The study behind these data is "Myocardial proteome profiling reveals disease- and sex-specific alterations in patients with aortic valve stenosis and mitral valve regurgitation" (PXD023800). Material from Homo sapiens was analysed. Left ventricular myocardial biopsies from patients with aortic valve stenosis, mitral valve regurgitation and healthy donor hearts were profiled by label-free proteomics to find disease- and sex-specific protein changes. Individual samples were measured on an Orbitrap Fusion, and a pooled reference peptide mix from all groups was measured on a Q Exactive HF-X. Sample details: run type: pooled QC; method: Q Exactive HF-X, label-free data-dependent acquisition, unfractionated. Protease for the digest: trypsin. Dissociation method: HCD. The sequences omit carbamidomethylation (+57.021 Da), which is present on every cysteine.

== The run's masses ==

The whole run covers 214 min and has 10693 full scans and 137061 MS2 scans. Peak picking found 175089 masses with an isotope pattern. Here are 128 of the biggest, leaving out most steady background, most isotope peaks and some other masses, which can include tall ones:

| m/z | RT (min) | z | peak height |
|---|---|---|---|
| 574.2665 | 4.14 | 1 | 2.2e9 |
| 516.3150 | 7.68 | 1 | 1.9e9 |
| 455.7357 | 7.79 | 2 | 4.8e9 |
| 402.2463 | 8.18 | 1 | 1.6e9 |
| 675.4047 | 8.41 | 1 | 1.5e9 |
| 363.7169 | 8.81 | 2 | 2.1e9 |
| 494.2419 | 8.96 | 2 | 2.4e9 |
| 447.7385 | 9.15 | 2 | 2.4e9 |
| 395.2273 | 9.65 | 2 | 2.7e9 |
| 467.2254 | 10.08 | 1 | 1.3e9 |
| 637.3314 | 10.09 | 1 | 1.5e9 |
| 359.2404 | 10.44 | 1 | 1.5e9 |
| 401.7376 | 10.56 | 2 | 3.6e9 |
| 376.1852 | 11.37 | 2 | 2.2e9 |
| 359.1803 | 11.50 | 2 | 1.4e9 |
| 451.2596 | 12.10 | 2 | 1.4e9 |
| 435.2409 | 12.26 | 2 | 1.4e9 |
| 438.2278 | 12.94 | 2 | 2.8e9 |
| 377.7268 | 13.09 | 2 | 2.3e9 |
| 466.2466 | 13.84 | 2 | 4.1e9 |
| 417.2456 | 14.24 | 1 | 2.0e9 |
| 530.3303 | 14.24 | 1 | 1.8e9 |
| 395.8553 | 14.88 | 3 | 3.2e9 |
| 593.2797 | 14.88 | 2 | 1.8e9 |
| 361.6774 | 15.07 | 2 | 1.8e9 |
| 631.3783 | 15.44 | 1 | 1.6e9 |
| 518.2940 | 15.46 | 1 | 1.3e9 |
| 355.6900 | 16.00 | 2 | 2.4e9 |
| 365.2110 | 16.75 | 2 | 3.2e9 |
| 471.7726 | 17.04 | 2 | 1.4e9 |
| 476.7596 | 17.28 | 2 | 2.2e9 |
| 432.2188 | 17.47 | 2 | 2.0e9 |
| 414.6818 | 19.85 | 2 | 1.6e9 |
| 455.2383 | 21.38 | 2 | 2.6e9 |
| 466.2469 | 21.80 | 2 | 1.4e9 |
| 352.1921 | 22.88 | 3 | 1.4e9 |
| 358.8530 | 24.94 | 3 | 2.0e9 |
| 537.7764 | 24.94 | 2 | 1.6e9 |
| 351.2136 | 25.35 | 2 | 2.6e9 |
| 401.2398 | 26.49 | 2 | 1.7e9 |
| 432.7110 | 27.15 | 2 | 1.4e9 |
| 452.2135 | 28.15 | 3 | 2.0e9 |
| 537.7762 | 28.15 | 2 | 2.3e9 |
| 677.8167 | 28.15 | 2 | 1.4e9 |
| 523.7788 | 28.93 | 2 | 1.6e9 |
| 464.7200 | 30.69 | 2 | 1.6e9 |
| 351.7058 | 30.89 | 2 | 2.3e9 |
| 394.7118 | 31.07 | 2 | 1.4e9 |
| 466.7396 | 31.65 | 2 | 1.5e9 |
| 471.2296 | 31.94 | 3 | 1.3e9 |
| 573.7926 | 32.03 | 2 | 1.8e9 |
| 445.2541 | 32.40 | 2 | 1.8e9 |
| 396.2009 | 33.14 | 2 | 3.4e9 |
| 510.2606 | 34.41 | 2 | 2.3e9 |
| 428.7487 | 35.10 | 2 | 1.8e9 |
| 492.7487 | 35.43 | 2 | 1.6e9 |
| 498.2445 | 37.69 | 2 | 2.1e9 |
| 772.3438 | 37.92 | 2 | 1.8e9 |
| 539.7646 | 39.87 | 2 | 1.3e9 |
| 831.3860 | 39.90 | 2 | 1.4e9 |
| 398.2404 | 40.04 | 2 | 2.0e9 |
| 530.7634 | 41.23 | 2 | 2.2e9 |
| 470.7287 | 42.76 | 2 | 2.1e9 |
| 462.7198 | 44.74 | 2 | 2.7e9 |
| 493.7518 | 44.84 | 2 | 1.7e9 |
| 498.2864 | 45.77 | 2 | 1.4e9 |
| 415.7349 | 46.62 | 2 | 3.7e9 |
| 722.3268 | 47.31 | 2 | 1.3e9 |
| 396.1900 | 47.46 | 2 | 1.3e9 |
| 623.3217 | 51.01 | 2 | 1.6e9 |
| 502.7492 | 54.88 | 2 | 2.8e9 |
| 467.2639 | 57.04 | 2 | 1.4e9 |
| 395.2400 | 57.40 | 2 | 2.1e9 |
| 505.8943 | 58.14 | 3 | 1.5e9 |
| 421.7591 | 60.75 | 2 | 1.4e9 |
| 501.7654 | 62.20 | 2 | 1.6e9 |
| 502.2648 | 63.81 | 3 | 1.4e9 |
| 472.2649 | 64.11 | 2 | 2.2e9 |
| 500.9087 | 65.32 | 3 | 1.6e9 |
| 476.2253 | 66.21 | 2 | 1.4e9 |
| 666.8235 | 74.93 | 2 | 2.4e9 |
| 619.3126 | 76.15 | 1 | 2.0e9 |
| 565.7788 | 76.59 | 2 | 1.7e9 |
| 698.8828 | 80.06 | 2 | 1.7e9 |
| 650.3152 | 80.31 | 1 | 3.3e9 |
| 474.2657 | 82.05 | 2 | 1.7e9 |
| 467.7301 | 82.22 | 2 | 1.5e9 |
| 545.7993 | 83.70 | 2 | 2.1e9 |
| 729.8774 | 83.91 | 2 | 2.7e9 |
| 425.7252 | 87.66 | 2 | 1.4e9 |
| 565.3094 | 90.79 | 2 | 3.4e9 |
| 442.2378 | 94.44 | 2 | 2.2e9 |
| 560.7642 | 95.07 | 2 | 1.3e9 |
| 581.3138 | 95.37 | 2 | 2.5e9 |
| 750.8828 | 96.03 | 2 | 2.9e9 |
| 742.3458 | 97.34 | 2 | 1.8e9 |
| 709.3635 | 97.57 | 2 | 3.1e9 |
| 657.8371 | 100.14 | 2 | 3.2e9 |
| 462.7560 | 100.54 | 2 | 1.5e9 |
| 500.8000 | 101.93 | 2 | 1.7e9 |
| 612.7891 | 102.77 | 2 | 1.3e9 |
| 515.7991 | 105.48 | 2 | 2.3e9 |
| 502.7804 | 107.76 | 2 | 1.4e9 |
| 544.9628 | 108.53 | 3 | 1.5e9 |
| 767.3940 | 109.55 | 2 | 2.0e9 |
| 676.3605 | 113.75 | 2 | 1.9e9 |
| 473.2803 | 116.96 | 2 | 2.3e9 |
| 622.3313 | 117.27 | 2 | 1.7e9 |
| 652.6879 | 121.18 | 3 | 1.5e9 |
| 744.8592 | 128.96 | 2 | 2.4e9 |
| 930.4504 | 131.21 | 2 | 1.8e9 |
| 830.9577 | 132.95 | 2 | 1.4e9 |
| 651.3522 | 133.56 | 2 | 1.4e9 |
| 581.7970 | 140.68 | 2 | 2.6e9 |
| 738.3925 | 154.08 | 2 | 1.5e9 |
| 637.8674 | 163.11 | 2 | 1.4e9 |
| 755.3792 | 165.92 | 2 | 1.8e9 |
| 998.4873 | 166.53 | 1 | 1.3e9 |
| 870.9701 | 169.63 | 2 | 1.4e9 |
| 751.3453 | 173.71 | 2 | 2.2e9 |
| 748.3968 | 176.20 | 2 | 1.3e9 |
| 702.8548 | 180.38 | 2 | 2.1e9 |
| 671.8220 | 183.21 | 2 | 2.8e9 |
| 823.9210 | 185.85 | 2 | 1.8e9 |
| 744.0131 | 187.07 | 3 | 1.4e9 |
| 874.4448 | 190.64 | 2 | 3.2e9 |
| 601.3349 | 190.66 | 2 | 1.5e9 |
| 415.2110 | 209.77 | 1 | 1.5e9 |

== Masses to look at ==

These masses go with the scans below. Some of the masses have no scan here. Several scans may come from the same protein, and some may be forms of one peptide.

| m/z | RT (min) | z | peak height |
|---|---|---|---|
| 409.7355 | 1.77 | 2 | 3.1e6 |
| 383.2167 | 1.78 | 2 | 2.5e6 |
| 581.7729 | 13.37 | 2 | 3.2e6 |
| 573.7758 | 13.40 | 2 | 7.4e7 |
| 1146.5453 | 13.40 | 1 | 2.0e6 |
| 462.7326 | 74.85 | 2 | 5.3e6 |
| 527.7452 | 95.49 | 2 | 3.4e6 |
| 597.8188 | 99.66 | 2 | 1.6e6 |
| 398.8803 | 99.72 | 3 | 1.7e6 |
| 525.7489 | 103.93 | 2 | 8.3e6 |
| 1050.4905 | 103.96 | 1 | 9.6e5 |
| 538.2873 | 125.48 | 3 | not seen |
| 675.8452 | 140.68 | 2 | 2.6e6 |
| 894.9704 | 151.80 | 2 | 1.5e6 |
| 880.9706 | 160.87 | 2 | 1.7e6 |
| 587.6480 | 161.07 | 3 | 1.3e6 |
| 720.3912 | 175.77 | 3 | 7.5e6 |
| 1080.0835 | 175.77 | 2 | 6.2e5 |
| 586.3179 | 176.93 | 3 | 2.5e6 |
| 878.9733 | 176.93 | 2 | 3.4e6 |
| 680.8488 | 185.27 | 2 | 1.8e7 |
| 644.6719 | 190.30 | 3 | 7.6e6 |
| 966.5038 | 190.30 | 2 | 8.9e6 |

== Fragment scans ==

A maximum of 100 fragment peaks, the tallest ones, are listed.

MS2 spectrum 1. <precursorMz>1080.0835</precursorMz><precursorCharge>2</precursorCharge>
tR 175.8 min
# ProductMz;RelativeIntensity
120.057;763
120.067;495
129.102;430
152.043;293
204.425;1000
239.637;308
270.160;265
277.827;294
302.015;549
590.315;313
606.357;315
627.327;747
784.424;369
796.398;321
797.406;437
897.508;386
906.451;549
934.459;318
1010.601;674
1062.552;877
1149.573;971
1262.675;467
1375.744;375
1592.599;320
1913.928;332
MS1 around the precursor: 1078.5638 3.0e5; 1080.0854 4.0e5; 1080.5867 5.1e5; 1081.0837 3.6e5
Annotation: 590.315 y5 | 906.451 y9 | 1149.573 y12 | 1262.675 y13 | 1375.744 y14 | 784.424 b7 | 897.508 b8 | 1010.601 b9 | 129.102 y1-H2O
Matches:
* VKDELQALLAATSTAGSQDIK (probable)

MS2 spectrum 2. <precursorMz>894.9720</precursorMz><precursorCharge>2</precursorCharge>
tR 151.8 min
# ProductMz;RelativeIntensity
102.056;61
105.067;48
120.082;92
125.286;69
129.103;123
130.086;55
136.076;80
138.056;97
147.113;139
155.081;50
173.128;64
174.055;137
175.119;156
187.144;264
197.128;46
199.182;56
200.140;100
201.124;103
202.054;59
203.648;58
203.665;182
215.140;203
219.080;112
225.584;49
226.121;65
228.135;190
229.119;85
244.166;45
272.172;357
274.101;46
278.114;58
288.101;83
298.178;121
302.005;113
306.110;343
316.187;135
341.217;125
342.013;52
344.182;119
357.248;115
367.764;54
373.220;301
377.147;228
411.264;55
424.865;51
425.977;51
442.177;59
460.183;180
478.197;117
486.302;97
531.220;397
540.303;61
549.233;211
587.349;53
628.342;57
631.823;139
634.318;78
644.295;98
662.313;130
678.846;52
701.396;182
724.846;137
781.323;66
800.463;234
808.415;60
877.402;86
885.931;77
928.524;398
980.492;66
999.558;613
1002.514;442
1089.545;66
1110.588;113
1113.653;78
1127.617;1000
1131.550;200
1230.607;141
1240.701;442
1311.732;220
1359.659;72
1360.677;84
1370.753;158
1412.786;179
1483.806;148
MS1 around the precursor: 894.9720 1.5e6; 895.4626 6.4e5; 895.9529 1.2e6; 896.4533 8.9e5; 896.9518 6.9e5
Annotation: 175.119 y1 | 272.172 y2 | 373.220 y3 | 486.302 y4 | 587.349 y5 | 701.396 y6 | 800.463 y7 | 928.524 y8 | 999.558 y9 | 1127.617 y10 | 1240.701 y11 | 1311.732 y12 | 1412.786 y13 | 1483.806 y14 | 306.110 b2 | 377.147 b3 | 478.197 b4 | 549.233 b5 | 662.313 b6 | 1110.588 y10-NH3 | 288.101 b2-H2O | 460.183 b4-H2O | 531.220 b5-H2O | 644.295 b6-H2O | 278.114 a2 | 634.318 a6 | 187.144 int(TL-CO) | 197.128 int(TL-H2O) | 200.140 int(QV-CO) | 215.140 int(TL) | 228.135 int(QV) | 298.178 int(TLT-H2O) | 316.187 int(TLT)
Matches:
* SW[+31.9898]ATAIQAQVNTLTPR (probable)

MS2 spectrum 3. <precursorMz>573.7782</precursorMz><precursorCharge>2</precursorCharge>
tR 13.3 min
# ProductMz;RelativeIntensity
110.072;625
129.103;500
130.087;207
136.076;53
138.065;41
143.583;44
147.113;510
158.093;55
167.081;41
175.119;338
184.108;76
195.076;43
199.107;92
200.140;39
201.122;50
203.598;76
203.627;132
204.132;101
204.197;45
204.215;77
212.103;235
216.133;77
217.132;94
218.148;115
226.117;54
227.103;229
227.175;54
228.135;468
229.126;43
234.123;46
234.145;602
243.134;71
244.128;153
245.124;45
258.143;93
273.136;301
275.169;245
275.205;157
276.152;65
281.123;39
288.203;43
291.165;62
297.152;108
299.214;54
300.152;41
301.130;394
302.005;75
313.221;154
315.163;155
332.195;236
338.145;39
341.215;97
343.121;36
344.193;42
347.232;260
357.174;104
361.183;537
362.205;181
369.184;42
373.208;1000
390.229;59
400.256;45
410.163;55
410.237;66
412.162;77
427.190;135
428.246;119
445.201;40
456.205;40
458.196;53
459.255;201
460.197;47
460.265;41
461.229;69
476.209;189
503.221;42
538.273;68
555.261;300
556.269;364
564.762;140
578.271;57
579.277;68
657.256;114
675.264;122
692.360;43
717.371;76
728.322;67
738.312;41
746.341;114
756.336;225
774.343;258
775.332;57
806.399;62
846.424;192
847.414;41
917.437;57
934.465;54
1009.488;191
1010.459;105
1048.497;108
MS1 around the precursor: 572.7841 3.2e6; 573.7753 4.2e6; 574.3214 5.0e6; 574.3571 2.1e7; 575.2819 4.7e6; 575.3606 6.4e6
Annotation: 147.113 y1 | 276.152 y2 | 373.208 y3 | 717.371 y7 | 846.424 y8 | 1009.488 y9 | 301.130 b2 | 675.264 b6 | 338.145 b6^2 | 774.343 b7 | 129.103 y1-H2O | 130.087 y1-NH3 | 258.143 y2-H2O | 412.162 b3-H2O | 657.256 b6-H2O | 756.336 b7-H2O | 427.190 b8-H2O^2 | 273.136 a2 | 564.762 precursor-H2O^2 | 110.072 imm(H) | 136.076 imm(Y)
Matches:
* HYEGSTVPEK (confident)

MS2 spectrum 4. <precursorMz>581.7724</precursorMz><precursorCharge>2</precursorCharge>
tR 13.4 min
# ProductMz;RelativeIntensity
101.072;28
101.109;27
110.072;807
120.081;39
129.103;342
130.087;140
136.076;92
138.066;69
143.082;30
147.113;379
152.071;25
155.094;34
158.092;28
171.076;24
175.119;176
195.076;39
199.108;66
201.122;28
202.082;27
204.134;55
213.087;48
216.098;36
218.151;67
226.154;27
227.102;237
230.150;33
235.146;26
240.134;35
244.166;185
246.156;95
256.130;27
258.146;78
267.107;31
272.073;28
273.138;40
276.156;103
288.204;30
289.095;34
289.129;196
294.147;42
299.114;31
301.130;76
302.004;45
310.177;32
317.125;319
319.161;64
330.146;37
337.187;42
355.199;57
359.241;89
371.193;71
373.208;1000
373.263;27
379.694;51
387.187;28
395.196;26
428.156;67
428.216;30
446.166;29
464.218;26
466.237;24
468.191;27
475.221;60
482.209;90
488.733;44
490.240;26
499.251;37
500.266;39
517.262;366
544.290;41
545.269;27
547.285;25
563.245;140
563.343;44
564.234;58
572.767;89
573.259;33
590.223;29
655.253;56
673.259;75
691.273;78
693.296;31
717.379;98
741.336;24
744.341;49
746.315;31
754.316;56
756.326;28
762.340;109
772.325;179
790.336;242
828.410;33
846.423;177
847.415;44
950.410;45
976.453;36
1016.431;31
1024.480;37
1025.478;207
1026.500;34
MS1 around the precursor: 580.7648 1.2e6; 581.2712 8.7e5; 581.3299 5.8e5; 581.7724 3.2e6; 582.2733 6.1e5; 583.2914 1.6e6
Annotation: -
Matches: not identified

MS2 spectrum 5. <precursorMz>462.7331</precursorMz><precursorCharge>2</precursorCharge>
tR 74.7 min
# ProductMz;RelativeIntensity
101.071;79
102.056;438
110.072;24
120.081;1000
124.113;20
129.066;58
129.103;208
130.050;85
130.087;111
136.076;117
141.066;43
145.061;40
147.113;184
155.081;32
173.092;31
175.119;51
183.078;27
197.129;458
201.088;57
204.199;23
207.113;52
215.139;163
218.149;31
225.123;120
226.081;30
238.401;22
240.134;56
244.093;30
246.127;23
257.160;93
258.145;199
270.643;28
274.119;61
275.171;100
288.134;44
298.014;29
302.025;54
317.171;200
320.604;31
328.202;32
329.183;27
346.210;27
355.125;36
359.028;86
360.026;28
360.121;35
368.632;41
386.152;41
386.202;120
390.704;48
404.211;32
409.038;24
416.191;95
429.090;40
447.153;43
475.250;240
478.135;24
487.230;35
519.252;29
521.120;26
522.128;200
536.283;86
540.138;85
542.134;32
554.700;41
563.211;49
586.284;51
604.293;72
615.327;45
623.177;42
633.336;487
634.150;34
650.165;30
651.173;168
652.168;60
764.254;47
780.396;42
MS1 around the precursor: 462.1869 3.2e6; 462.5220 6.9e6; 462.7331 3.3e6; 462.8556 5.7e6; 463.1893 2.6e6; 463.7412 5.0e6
Annotation: 147.113 y1 | 218.149 y2 | 346.210 y3 | 536.283 y4 | 633.336 y5 | 317.171 y5^2 | 780.396 y6 | 390.704 y6^2 | 145.061 b2 | 129.103 y1-H2O | 130.087 y1-NH3 | 329.183 y3-NH3 | 519.252 y4-NH3 | 274.119 b3-H2O | 416.191 int(PW[+3.9949]Q) | 487.230 int(PW[+3.9949]QA) | 101.071 imm(Q) | 120.081 imm(F)
Matches:
* GSFPW[+3.9949]QAK (probable)

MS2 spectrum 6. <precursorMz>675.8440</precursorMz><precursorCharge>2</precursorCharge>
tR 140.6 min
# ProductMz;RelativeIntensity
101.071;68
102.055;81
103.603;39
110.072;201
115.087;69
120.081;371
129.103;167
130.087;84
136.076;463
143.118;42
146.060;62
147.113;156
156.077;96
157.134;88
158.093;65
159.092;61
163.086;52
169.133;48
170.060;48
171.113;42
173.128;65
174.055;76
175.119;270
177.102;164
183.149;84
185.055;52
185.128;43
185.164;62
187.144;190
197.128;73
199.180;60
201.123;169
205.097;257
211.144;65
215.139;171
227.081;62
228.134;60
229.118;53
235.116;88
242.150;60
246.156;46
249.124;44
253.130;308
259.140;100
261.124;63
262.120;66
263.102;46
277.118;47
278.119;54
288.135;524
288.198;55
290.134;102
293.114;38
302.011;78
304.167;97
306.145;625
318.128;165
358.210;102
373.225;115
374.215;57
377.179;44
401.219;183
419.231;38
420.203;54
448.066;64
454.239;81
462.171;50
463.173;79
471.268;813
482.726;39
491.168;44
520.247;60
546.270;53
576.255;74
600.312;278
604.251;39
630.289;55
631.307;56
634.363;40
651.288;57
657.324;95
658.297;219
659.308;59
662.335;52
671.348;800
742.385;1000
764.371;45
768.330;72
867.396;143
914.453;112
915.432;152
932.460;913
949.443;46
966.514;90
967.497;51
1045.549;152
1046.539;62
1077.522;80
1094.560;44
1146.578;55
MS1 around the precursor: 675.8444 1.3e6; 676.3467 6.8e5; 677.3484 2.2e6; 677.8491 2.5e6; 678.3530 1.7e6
Annotation: 175.119 y1 | 246.156 y2 | 374.215 y4 | 471.268 y5 | 600.312 y6 | 671.348 y7 | 742.385 y8 | 932.460 y9 | 1045.549 y10 | 205.097 b2 | 306.145 b3 | 419.231 b4 | 158.093 y1-NH3 | 454.239 y5-NH3 | 914.453 y9-H2O | 915.432 y9-NH3 | 288.135 b3-H2O | 401.219 b4-H2O | 662.335 b6-H2O | 177.102 a2 | 187.144 int(TL-CO) | 197.128 int(TL-H2O) | 215.139 int(TL) | 249.124 int(FT) | 262.120 int(W[+3.9949]A) | 304.167 int(LW[+3.9949]) | 102.055 imm(E) | 120.081 imm(F) | 159.092 imm(W)
Matches:
* GFTLW[+3.9949]AAEPGAAR (probable)

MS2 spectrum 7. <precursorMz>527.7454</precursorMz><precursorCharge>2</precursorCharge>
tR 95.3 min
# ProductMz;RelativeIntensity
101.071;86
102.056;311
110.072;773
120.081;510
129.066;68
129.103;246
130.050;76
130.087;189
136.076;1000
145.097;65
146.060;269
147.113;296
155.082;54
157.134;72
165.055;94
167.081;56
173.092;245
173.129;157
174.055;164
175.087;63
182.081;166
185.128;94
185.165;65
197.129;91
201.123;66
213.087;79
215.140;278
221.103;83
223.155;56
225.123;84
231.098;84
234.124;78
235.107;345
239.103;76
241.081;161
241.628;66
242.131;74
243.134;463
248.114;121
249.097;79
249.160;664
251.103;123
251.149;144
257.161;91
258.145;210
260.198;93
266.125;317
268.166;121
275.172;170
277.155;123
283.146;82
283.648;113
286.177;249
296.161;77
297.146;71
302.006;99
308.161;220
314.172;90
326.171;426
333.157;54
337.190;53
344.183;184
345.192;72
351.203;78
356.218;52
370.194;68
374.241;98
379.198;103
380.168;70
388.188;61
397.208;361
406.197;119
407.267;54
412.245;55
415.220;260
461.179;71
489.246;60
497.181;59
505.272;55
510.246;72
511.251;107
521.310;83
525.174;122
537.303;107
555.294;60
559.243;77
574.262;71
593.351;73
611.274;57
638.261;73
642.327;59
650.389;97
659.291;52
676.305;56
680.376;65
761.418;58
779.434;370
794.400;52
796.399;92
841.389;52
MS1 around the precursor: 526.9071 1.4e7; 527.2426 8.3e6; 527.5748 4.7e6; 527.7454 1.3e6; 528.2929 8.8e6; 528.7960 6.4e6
Annotation: 147.113 y1 | 337.190 y2 | 555.294 y4 | 642.327 y5 | 370.194 y6^2 | 796.399 y7 | 129.103 y1-H2O | 130.087 y1-NH3 | 241.081 b2-H2O | 102.056 a1 | 231.098 a2 | 120.081 imm(F)
Matches:
* EEGPSAFW[+3.9949]K (possible)

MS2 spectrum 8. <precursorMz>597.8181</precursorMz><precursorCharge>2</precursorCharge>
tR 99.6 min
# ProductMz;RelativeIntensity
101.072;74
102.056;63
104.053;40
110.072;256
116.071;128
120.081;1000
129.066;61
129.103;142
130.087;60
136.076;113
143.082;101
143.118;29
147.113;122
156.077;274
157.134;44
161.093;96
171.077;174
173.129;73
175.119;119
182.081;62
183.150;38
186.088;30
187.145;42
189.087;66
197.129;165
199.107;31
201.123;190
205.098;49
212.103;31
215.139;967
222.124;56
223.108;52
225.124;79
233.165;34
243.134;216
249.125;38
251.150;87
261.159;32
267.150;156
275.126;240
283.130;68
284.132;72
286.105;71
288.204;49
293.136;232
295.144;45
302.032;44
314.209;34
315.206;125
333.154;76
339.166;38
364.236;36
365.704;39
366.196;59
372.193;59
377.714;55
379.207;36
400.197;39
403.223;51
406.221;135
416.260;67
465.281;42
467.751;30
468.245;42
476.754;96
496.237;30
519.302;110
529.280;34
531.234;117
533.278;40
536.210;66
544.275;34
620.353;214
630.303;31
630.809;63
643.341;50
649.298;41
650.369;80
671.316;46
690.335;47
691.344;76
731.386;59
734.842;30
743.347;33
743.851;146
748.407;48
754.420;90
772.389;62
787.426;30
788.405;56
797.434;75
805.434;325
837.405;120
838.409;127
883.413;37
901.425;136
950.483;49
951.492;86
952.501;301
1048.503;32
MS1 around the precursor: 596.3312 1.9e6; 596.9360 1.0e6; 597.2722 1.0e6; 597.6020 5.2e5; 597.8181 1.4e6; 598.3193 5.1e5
Annotation: 156.077 y1 | 293.136 y2 | 406.221 y3 | 519.302 y4 | 620.353 y5 | 748.407 y6 | 805.434 y7 | 403.223 y7^2 | 952.501 y8 | 476.754 y8^2 | 243.134 b2 | 275.126 y2-H2O | 731.386 y6-NH3 | 365.704 y6-H2O^2 | 366.196 y6-NH3^2 | 787.426 y7-H2O | 788.405 y7-NH3 | 467.751 y8-H2O^2 | 468.245 y8-NH3^2 | 225.124 b2-H2O | 372.193 b3-H2O | 772.389 b7-NH3 | 102.056 a1 | 215.139 a2 | 186.088 int(GQ) | 205.098 int(FG) | 233.165 int(IF-CO) | 251.150 int(IH) | 261.159 int(IF) | 333.154 int(FGQ) | 364.236 int(IIH) | 465.281 int(TIIH) | 101.072 imm(Q) | 110.072 imm(H) | 120.081 imm(F)
Matches:
* EIFGQTIIHH (confident)

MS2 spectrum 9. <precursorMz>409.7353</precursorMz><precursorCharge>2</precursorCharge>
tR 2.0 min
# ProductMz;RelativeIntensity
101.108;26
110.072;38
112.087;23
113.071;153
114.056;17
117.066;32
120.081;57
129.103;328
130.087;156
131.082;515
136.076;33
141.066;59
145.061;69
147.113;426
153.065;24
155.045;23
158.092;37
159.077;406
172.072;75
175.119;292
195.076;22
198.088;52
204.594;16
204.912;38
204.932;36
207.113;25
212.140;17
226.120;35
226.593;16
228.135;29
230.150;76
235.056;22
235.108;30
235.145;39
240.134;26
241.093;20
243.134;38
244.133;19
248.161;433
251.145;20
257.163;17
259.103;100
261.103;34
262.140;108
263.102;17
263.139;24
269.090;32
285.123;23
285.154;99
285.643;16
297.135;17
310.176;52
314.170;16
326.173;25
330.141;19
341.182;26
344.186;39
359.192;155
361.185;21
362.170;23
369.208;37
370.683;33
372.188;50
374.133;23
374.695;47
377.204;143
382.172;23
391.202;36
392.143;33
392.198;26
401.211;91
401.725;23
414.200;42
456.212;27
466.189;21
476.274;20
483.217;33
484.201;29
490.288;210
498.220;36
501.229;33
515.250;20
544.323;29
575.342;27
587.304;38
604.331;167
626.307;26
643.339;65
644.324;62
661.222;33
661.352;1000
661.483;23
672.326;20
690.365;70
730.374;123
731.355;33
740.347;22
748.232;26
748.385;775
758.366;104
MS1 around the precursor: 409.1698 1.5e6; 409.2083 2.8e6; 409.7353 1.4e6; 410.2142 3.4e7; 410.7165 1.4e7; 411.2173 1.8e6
Annotation: 147.113 y1 | 248.161 y2 | 476.274 y4 | 575.342 y5 | 690.365 y6 | 244.133 b2 | 129.103 y1-H2O | 130.087 y1-NH3 | 230.150 y2-H2O | 226.120 b2-H2O | 326.173 b3-NH3 | 101.108 a1
Matches:
* KDVEVTK (likely)
* KDVVETK (unlikely)
Probable second peptide in the scan: ASGNLETK, 2+, precursor 410.21. Ions: 159.077 b2 | 330.141 b4 | 377.204 y3 | 490.288 y4 | 604.331 y5 | 661.352 y6 | 748.385 y7

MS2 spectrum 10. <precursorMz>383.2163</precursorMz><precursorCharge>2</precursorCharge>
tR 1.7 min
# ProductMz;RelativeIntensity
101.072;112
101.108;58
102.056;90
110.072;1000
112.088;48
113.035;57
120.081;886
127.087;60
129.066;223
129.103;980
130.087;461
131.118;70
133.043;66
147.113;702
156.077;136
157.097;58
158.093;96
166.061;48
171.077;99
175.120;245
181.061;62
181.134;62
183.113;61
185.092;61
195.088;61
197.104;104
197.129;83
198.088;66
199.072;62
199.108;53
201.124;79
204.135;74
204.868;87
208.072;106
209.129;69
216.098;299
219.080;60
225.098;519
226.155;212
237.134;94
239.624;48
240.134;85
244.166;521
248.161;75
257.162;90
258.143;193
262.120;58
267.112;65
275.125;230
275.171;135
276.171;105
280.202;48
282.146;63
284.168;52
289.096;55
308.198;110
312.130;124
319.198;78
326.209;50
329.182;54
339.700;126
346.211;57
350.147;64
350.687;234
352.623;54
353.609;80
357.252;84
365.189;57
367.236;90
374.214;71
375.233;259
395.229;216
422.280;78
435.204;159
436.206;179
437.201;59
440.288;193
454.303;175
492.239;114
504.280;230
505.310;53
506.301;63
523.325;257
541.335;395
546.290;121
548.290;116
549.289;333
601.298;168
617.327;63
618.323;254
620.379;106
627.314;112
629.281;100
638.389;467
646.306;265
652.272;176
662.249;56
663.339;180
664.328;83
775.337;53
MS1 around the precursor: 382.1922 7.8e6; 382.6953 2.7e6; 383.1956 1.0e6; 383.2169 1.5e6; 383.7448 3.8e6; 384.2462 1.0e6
Annotation: 147.113 y1 | 357.252 y3 | 454.303 y4 | 541.335 y5 | 339.700 y6^2 | 225.098 b2 | 312.130 b3 | 129.103 y1-H2O | 130.087 y1-NH3 | 523.325 y5-H2O | 197.104 a2 | 374.214 precursor-H2O^2 | 282.146 int(SPP) | 308.198 int(PPL) | 395.229 int(SPPL) | 101.108 imm(K) | 110.072 imm(H)
Matches:
* SHSPPLK (probable)

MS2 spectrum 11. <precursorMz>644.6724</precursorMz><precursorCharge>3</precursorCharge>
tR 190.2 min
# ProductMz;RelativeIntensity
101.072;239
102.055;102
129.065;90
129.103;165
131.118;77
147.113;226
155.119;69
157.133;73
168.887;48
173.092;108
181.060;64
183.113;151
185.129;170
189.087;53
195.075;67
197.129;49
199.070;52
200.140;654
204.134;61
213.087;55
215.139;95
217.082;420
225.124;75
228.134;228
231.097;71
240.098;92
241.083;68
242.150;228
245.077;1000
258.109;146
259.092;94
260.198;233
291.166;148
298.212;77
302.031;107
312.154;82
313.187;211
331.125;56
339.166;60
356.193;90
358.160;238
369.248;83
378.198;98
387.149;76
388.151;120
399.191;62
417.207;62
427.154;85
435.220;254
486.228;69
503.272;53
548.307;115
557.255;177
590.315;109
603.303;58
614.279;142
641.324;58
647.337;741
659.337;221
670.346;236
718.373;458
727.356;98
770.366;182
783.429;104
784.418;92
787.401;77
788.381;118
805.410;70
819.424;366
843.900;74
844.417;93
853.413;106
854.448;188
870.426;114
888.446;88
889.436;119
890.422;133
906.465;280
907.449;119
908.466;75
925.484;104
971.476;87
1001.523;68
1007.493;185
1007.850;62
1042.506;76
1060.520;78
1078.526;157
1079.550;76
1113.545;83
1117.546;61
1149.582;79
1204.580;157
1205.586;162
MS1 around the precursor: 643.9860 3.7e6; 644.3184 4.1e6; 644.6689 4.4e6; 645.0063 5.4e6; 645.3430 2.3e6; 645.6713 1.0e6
Against scan 1, the neutral mass is about 227.16 Da lighter. Shared peaks include scan 1's y5, y9 and y12. Moved by the same mass: scan 1's b7 to 557.255 (b5 here), b8 to 670.346 (b6 here), b9 to 783.429 (b7 here).
Annotation: 147.113 y1 | 260.198 y2 | 590.315 y5 | 647.337 y6 | 718.373 y7 | 819.424 y8 | 906.465 y9 | 1007.493 y10 | 1078.526 y11 | 1149.582 y12 | 245.077 b2 | 358.160 b3 | 486.228 b4 | 557.255 b5 | 670.346 b6 | 783.429 b7 | 854.448 b8 | 925.484 b9 | 129.103 y1-H2O | 888.446 y9-H2O | 889.436 y9-NH3 | 1060.520 y11-H2O | 908.466 b9-NH3 | 217.082 a2 | 129.065 int(AG) | 157.133 int(AL-CO) | 173.092 int(AT) | 185.129 int(AL) | 189.087 int(TS) | 242.150 int(LQ) | 298.212 int(ALL) | 313.187 int(LQA) | 331.125 int(SQD) | 369.248 int(ALLA) | 101.072 imm(Q) | 102.055 imm(E)
Matches:
* DELQALLAATSTAGSQDIK (confident)

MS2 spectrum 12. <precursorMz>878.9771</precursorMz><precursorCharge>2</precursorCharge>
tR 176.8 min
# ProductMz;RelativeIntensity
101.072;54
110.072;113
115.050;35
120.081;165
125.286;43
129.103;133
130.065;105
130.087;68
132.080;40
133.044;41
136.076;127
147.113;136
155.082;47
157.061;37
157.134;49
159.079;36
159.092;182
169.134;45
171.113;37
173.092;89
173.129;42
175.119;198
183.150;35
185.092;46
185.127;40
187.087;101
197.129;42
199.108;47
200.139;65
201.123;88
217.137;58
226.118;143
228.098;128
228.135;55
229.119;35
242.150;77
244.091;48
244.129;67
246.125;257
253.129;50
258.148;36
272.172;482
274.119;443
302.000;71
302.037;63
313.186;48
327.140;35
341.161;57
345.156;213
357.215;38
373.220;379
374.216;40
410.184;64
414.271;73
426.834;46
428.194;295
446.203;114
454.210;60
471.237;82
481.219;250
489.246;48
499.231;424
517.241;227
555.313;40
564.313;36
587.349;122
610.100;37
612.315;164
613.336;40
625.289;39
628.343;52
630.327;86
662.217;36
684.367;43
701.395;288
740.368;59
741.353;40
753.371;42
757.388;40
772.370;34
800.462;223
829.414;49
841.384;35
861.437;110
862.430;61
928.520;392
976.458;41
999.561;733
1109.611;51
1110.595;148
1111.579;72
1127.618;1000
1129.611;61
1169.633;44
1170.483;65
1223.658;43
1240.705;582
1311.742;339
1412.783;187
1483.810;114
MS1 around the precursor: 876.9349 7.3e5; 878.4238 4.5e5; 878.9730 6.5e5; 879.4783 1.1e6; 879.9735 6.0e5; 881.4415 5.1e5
Relative to scan 2, the neutral mass is about 31.99 Da lighter. The peaks in common include scan 2's y6, y7, y8, y9, y10, y11, y12 and y13. Moved by the same mass: scan 2's b2 to 274.119, b3 to 345.156, b4 to 446.203, b5 to 517.241, b6 to 630.327.
Annotation: 175.119 y1 | 272.172 y2 | 373.220 y3 | 587.349 y5 | 701.395 y6 | 800.462 y7 | 928.520 y8 | 999.561 y9 | 1127.618 y10 | 564.313 y10^2 | 1240.705 y11 | 1311.742 y12 | 1412.783 y13 | 274.119 b2 | 345.156 b3 | 446.203 b4 | 517.241 b5 | 630.327 b6 | 829.414 b8 | 684.367 y6-NH3 | 1109.611 y10-H2O | 1110.595 y10-NH3 | 428.194 b4-H2O | 499.231 b5-H2O | 612.315 b6-H2O | 740.368 b7-H2O | 741.353 b7-NH3 | 246.125 a2 | 489.246 a5 | 155.082 int(AT-H2O) | 157.134 int(AI-CO) | 171.113 int(TP-CO) | 173.092 int(AT) | 185.127 int(AI) | 199.108 int(TP) | 200.139 int(QV-CO) | 226.118 int(ATA-H2O) | 228.135 int(QV) | 242.150 int(IQ) | 244.129 int(ATA) | 313.186 int(AIQ) | 357.215 int(ATAI) | 101.072 imm(Q) | 159.092 imm(W)
Matches:
* SWATAIQAQVNTLTPR (probable)

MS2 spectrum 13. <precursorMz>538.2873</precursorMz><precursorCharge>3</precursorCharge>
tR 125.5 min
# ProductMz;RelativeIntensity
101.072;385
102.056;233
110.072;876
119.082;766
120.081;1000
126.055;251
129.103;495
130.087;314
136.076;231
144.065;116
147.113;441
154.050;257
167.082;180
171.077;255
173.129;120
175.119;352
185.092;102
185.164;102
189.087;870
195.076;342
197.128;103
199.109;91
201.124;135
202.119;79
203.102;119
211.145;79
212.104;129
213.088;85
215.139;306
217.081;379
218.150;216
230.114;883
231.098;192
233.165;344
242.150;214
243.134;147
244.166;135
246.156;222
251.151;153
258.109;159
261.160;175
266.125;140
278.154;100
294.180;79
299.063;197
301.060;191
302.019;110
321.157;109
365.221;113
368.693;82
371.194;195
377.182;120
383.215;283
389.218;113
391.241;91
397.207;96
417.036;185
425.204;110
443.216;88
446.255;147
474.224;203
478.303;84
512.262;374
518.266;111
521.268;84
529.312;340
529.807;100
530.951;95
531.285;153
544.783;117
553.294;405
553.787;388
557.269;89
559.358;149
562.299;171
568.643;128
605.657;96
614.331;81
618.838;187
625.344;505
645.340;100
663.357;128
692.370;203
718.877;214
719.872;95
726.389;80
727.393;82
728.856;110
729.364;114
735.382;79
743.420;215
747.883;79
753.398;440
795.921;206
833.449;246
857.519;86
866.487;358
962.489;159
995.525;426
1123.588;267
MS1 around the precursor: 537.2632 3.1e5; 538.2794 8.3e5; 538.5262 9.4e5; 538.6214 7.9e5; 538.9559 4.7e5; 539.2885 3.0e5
Annotation: 175.119 y1 | 246.156 y2 | 383.215 y3 | 512.262 y4 | 625.344 y5 | 753.398 y6 | 866.487 y7 | 995.525 y8 | 1123.588 y9 | 562.299 y9^2 | 618.838 y10^2 | 692.370 y11^2 | 230.114 b2 | 377.182 b3 | 719.872 b12^2 | 735.382 y6-H2O | 368.693 y6-NH3^2 | 553.294 y9-H2O^2 | 553.787 y9-NH3^2 | 747.883 y12-NH3^2 | 212.104 b2-H2O | 213.088 b2-NH3 | 729.364 b6-H2O | 202.119 a2 | 371.194 int(LQE) | 389.218 int(QFL) | 101.072 imm(Q) | 102.056 imm(E) | 110.072 imm(H) | 120.081 imm(F)
Matches:
* TQFLQELQLEHAR (confident)

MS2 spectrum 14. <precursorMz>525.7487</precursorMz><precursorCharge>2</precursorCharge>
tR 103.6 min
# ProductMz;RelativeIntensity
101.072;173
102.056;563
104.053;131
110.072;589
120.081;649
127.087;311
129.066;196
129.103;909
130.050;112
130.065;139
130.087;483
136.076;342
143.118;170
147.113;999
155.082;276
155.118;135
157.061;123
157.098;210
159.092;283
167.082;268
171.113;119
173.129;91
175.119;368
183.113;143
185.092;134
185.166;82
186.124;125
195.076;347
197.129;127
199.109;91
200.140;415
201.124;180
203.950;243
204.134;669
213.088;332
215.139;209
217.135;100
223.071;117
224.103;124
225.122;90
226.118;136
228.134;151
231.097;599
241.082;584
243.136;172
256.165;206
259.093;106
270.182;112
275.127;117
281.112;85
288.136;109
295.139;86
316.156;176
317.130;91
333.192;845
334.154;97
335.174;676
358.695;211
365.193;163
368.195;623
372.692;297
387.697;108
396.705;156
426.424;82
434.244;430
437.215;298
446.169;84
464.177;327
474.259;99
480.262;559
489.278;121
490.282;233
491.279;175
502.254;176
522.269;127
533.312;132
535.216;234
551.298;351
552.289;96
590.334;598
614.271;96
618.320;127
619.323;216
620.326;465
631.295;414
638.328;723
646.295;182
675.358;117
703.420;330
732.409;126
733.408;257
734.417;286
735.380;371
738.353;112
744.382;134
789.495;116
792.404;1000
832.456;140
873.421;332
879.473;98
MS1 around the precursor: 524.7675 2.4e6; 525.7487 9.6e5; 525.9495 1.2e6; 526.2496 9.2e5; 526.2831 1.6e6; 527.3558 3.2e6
Annotation: 147.113 y1 | 333.192 y2 | 480.262 y3 | 551.298 y4 | 638.328 y5 | 735.380 y6 | 368.195 y6^2 | 792.404 y7 | 396.705 y7^2 | 259.093 b2 | 129.103 y1-H2O | 130.087 y1-NH3 | 620.326 y5-H2O | 387.697 y7-H2O^2 | 241.082 b2-H2O | 102.056 a1 | 231.097 a2 | 120.081 imm(F) | 159.092 imm(W)
Matches:
* EEGPSAFWK (confident)

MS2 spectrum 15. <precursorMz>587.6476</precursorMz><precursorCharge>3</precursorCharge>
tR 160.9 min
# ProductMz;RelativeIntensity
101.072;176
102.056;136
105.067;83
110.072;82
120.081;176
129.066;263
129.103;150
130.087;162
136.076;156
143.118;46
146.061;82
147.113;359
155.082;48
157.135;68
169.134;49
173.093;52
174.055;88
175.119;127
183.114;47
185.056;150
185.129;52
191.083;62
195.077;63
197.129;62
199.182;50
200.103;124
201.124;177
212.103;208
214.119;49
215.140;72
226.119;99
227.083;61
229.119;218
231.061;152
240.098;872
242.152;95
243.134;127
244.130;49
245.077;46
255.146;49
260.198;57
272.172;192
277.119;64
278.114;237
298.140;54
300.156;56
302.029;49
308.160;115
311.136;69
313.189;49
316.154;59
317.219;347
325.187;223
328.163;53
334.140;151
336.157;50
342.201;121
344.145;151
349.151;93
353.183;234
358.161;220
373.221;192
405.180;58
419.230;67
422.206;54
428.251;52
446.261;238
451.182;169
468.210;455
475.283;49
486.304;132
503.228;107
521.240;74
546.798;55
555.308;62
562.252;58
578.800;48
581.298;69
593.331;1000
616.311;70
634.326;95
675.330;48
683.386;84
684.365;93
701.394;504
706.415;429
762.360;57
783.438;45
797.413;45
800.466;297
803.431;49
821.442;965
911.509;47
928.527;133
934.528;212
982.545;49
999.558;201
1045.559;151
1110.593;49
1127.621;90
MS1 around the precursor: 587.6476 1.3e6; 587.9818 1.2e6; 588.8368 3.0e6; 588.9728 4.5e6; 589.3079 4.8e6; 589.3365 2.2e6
Relative to scan 12, the neutral mass is about 3.98 Da heavier. Shared peaks include that scan's y1, y2, y3, y6, y7, y8, y9 and y10.
Annotation: 175.119 y1 | 272.172 y2 | 373.221 y3 | 486.304 y4 | 701.394 y6 | 800.466 y7 | 928.527 y8 | 999.558 y9 | 1127.621 y10 | 278.114 b2 | 349.151 b3 | 521.240 b5 | 634.326 b6 | 255.146 y2-NH3 | 683.386 y6-H2O | 684.365 y6-NH3 | 783.438 y7-NH3 | 982.545 y9-NH3 | 1110.593 y10-NH3 | 555.308 y10-H2O^2 | 503.228 b5-H2O | 616.311 b6-H2O | 226.119 int(ATA-H2O) | 244.130 int(ATA) | 313.189 int(AIQ) | 328.163 int(QAQ) | 428.251 int(VNTL) | 101.072 imm(Q)
Matches:
* SW[+3.9949]ATAIQAQVNTLTPR (probable)

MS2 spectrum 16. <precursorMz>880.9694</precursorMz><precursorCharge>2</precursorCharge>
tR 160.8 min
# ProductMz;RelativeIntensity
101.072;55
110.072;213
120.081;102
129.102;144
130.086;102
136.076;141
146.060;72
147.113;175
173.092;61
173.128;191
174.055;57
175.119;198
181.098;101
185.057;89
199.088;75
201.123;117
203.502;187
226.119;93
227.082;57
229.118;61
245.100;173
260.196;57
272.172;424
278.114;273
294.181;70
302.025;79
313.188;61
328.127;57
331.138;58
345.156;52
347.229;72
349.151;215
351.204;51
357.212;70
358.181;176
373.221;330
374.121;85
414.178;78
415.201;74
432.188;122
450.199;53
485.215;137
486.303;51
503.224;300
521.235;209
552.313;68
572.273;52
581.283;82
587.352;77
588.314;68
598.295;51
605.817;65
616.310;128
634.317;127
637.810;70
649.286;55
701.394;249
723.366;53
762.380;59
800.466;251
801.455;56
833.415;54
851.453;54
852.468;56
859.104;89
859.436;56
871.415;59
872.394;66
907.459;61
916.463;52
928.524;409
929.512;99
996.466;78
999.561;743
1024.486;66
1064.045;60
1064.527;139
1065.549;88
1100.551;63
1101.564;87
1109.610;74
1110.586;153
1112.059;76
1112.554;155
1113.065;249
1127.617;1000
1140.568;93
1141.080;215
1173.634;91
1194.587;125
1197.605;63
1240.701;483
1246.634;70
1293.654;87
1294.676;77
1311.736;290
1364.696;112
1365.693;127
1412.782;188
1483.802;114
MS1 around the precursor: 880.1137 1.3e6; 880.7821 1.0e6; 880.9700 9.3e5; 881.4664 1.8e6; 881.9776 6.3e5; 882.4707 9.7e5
The same neutral mass as scan 15, in a different charge state and at about the same time. The peaks in common include scan 15's y2, y3, y4, y6, y7, y8, y9 and y10.
Annotation: 175.119 y1 | 272.172 y2 | 373.221 y3 | 486.303 y4 | 587.352 y5 | 701.394 y6 | 800.466 y7 | 928.524 y8 | 999.561 y9 | 1127.617 y10 | 1240.701 y11 | 1311.736 y12 | 1412.782 y13 | 278.114 b2 | 349.151 b3 | 450.199 b4 | 521.235 b5 | 634.317 b6 | 762.380 b7 | 833.415 b8 | 1109.610 y10-H2O | 1110.586 y10-NH3 | 331.138 b3-H2O | 432.188 b4-H2O | 503.224 b5-H2O | 616.310 b6-H2O | 173.092 int(AT) | 313.188 int(AIQ) | 357.212 int(ATAI) | 101.072 imm(Q)
Matches:
* SW[+3.9949]ATAIQAQVNTLTPR (probable)

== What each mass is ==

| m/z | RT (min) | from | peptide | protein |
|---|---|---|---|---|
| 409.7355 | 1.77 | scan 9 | KDVEVTK (uncertain) | SLC25A12 (or a close relative), if the peptide is right |
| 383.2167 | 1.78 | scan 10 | SHSPPLK | PRUNE1 |
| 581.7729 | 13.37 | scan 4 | not assigned | - |
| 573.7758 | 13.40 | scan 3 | HYEGSTVPEK | HP |
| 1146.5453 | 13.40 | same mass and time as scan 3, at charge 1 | HYEGSTVPEK | HP |
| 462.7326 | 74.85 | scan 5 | GSFPW[+3.9949]QAK | HP (or a close relative) |
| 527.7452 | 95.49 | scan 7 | EEGPSAFW[+3.9949]K (only a guess) | SLC25A12, if the peptide is right |
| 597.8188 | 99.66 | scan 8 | EIFGQTIIHH | SLC25A12 |
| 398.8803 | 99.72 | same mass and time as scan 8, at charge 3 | EIFGQTIIHH | SLC25A12 |
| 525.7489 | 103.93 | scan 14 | EEGPSAFWK | SLC25A12 |
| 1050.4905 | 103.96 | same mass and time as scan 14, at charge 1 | EEGPSAFWK | SLC25A12 |
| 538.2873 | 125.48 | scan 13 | TQFLQELQLEHAR | SLC25A12 |
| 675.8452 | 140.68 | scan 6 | GFTLW[+3.9949]AAEPGAAR | SNTA1 |
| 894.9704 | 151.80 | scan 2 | SW[+31.9898]ATAIQAQVNTLTPR | SNTA1 |
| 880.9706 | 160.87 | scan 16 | SW[+3.9949]ATAIQAQVNTLTPR | SNTA1 |
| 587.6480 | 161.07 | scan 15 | SW[+3.9949]ATAIQAQVNTLTPR | SNTA1 |
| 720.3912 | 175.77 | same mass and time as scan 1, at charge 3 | VKDELQALLAATSTAGSQDIK | SNTA1 |
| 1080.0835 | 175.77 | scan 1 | VKDELQALLAATSTAGSQDIK | SNTA1 |
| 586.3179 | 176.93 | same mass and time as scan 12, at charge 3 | SWATAIQAQVNTLTPR | SNTA1 |
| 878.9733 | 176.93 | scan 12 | SWATAIQAQVNTLTPR | SNTA1 |
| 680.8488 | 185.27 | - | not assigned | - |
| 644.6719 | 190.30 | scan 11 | DELQALLAATSTAGSQDIK | SNTA1 |
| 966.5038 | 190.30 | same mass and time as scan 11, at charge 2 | DELQALLAATSTAGSQDIK | SNTA1 |

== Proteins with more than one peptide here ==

- Scans 1, 2, 6, 11, 12, 15 and 16: 4 peptides of Alpha-1-syntrophin (SNTA1, Q13424). These scans cover residues 259-295 and 430-442 of its 505 residues.
- Scans 3 and 5: 2 peptides of Haptoglobin (HP, P00738). These scans cover residues 171-178 and 312-321 of its 406 residues. 1 of the peptides could also come from a close relative.
- Scans 8, 13 and 14: 3 peptides of Electrogenic aspartate/glutamate antiporter SLC25A12, mitochondrial (SLC25A12, O75746). These scans cover residues 113-122, 151-163 and 570-578 of its 678 residues. Scans 7 and 9 may belong here too.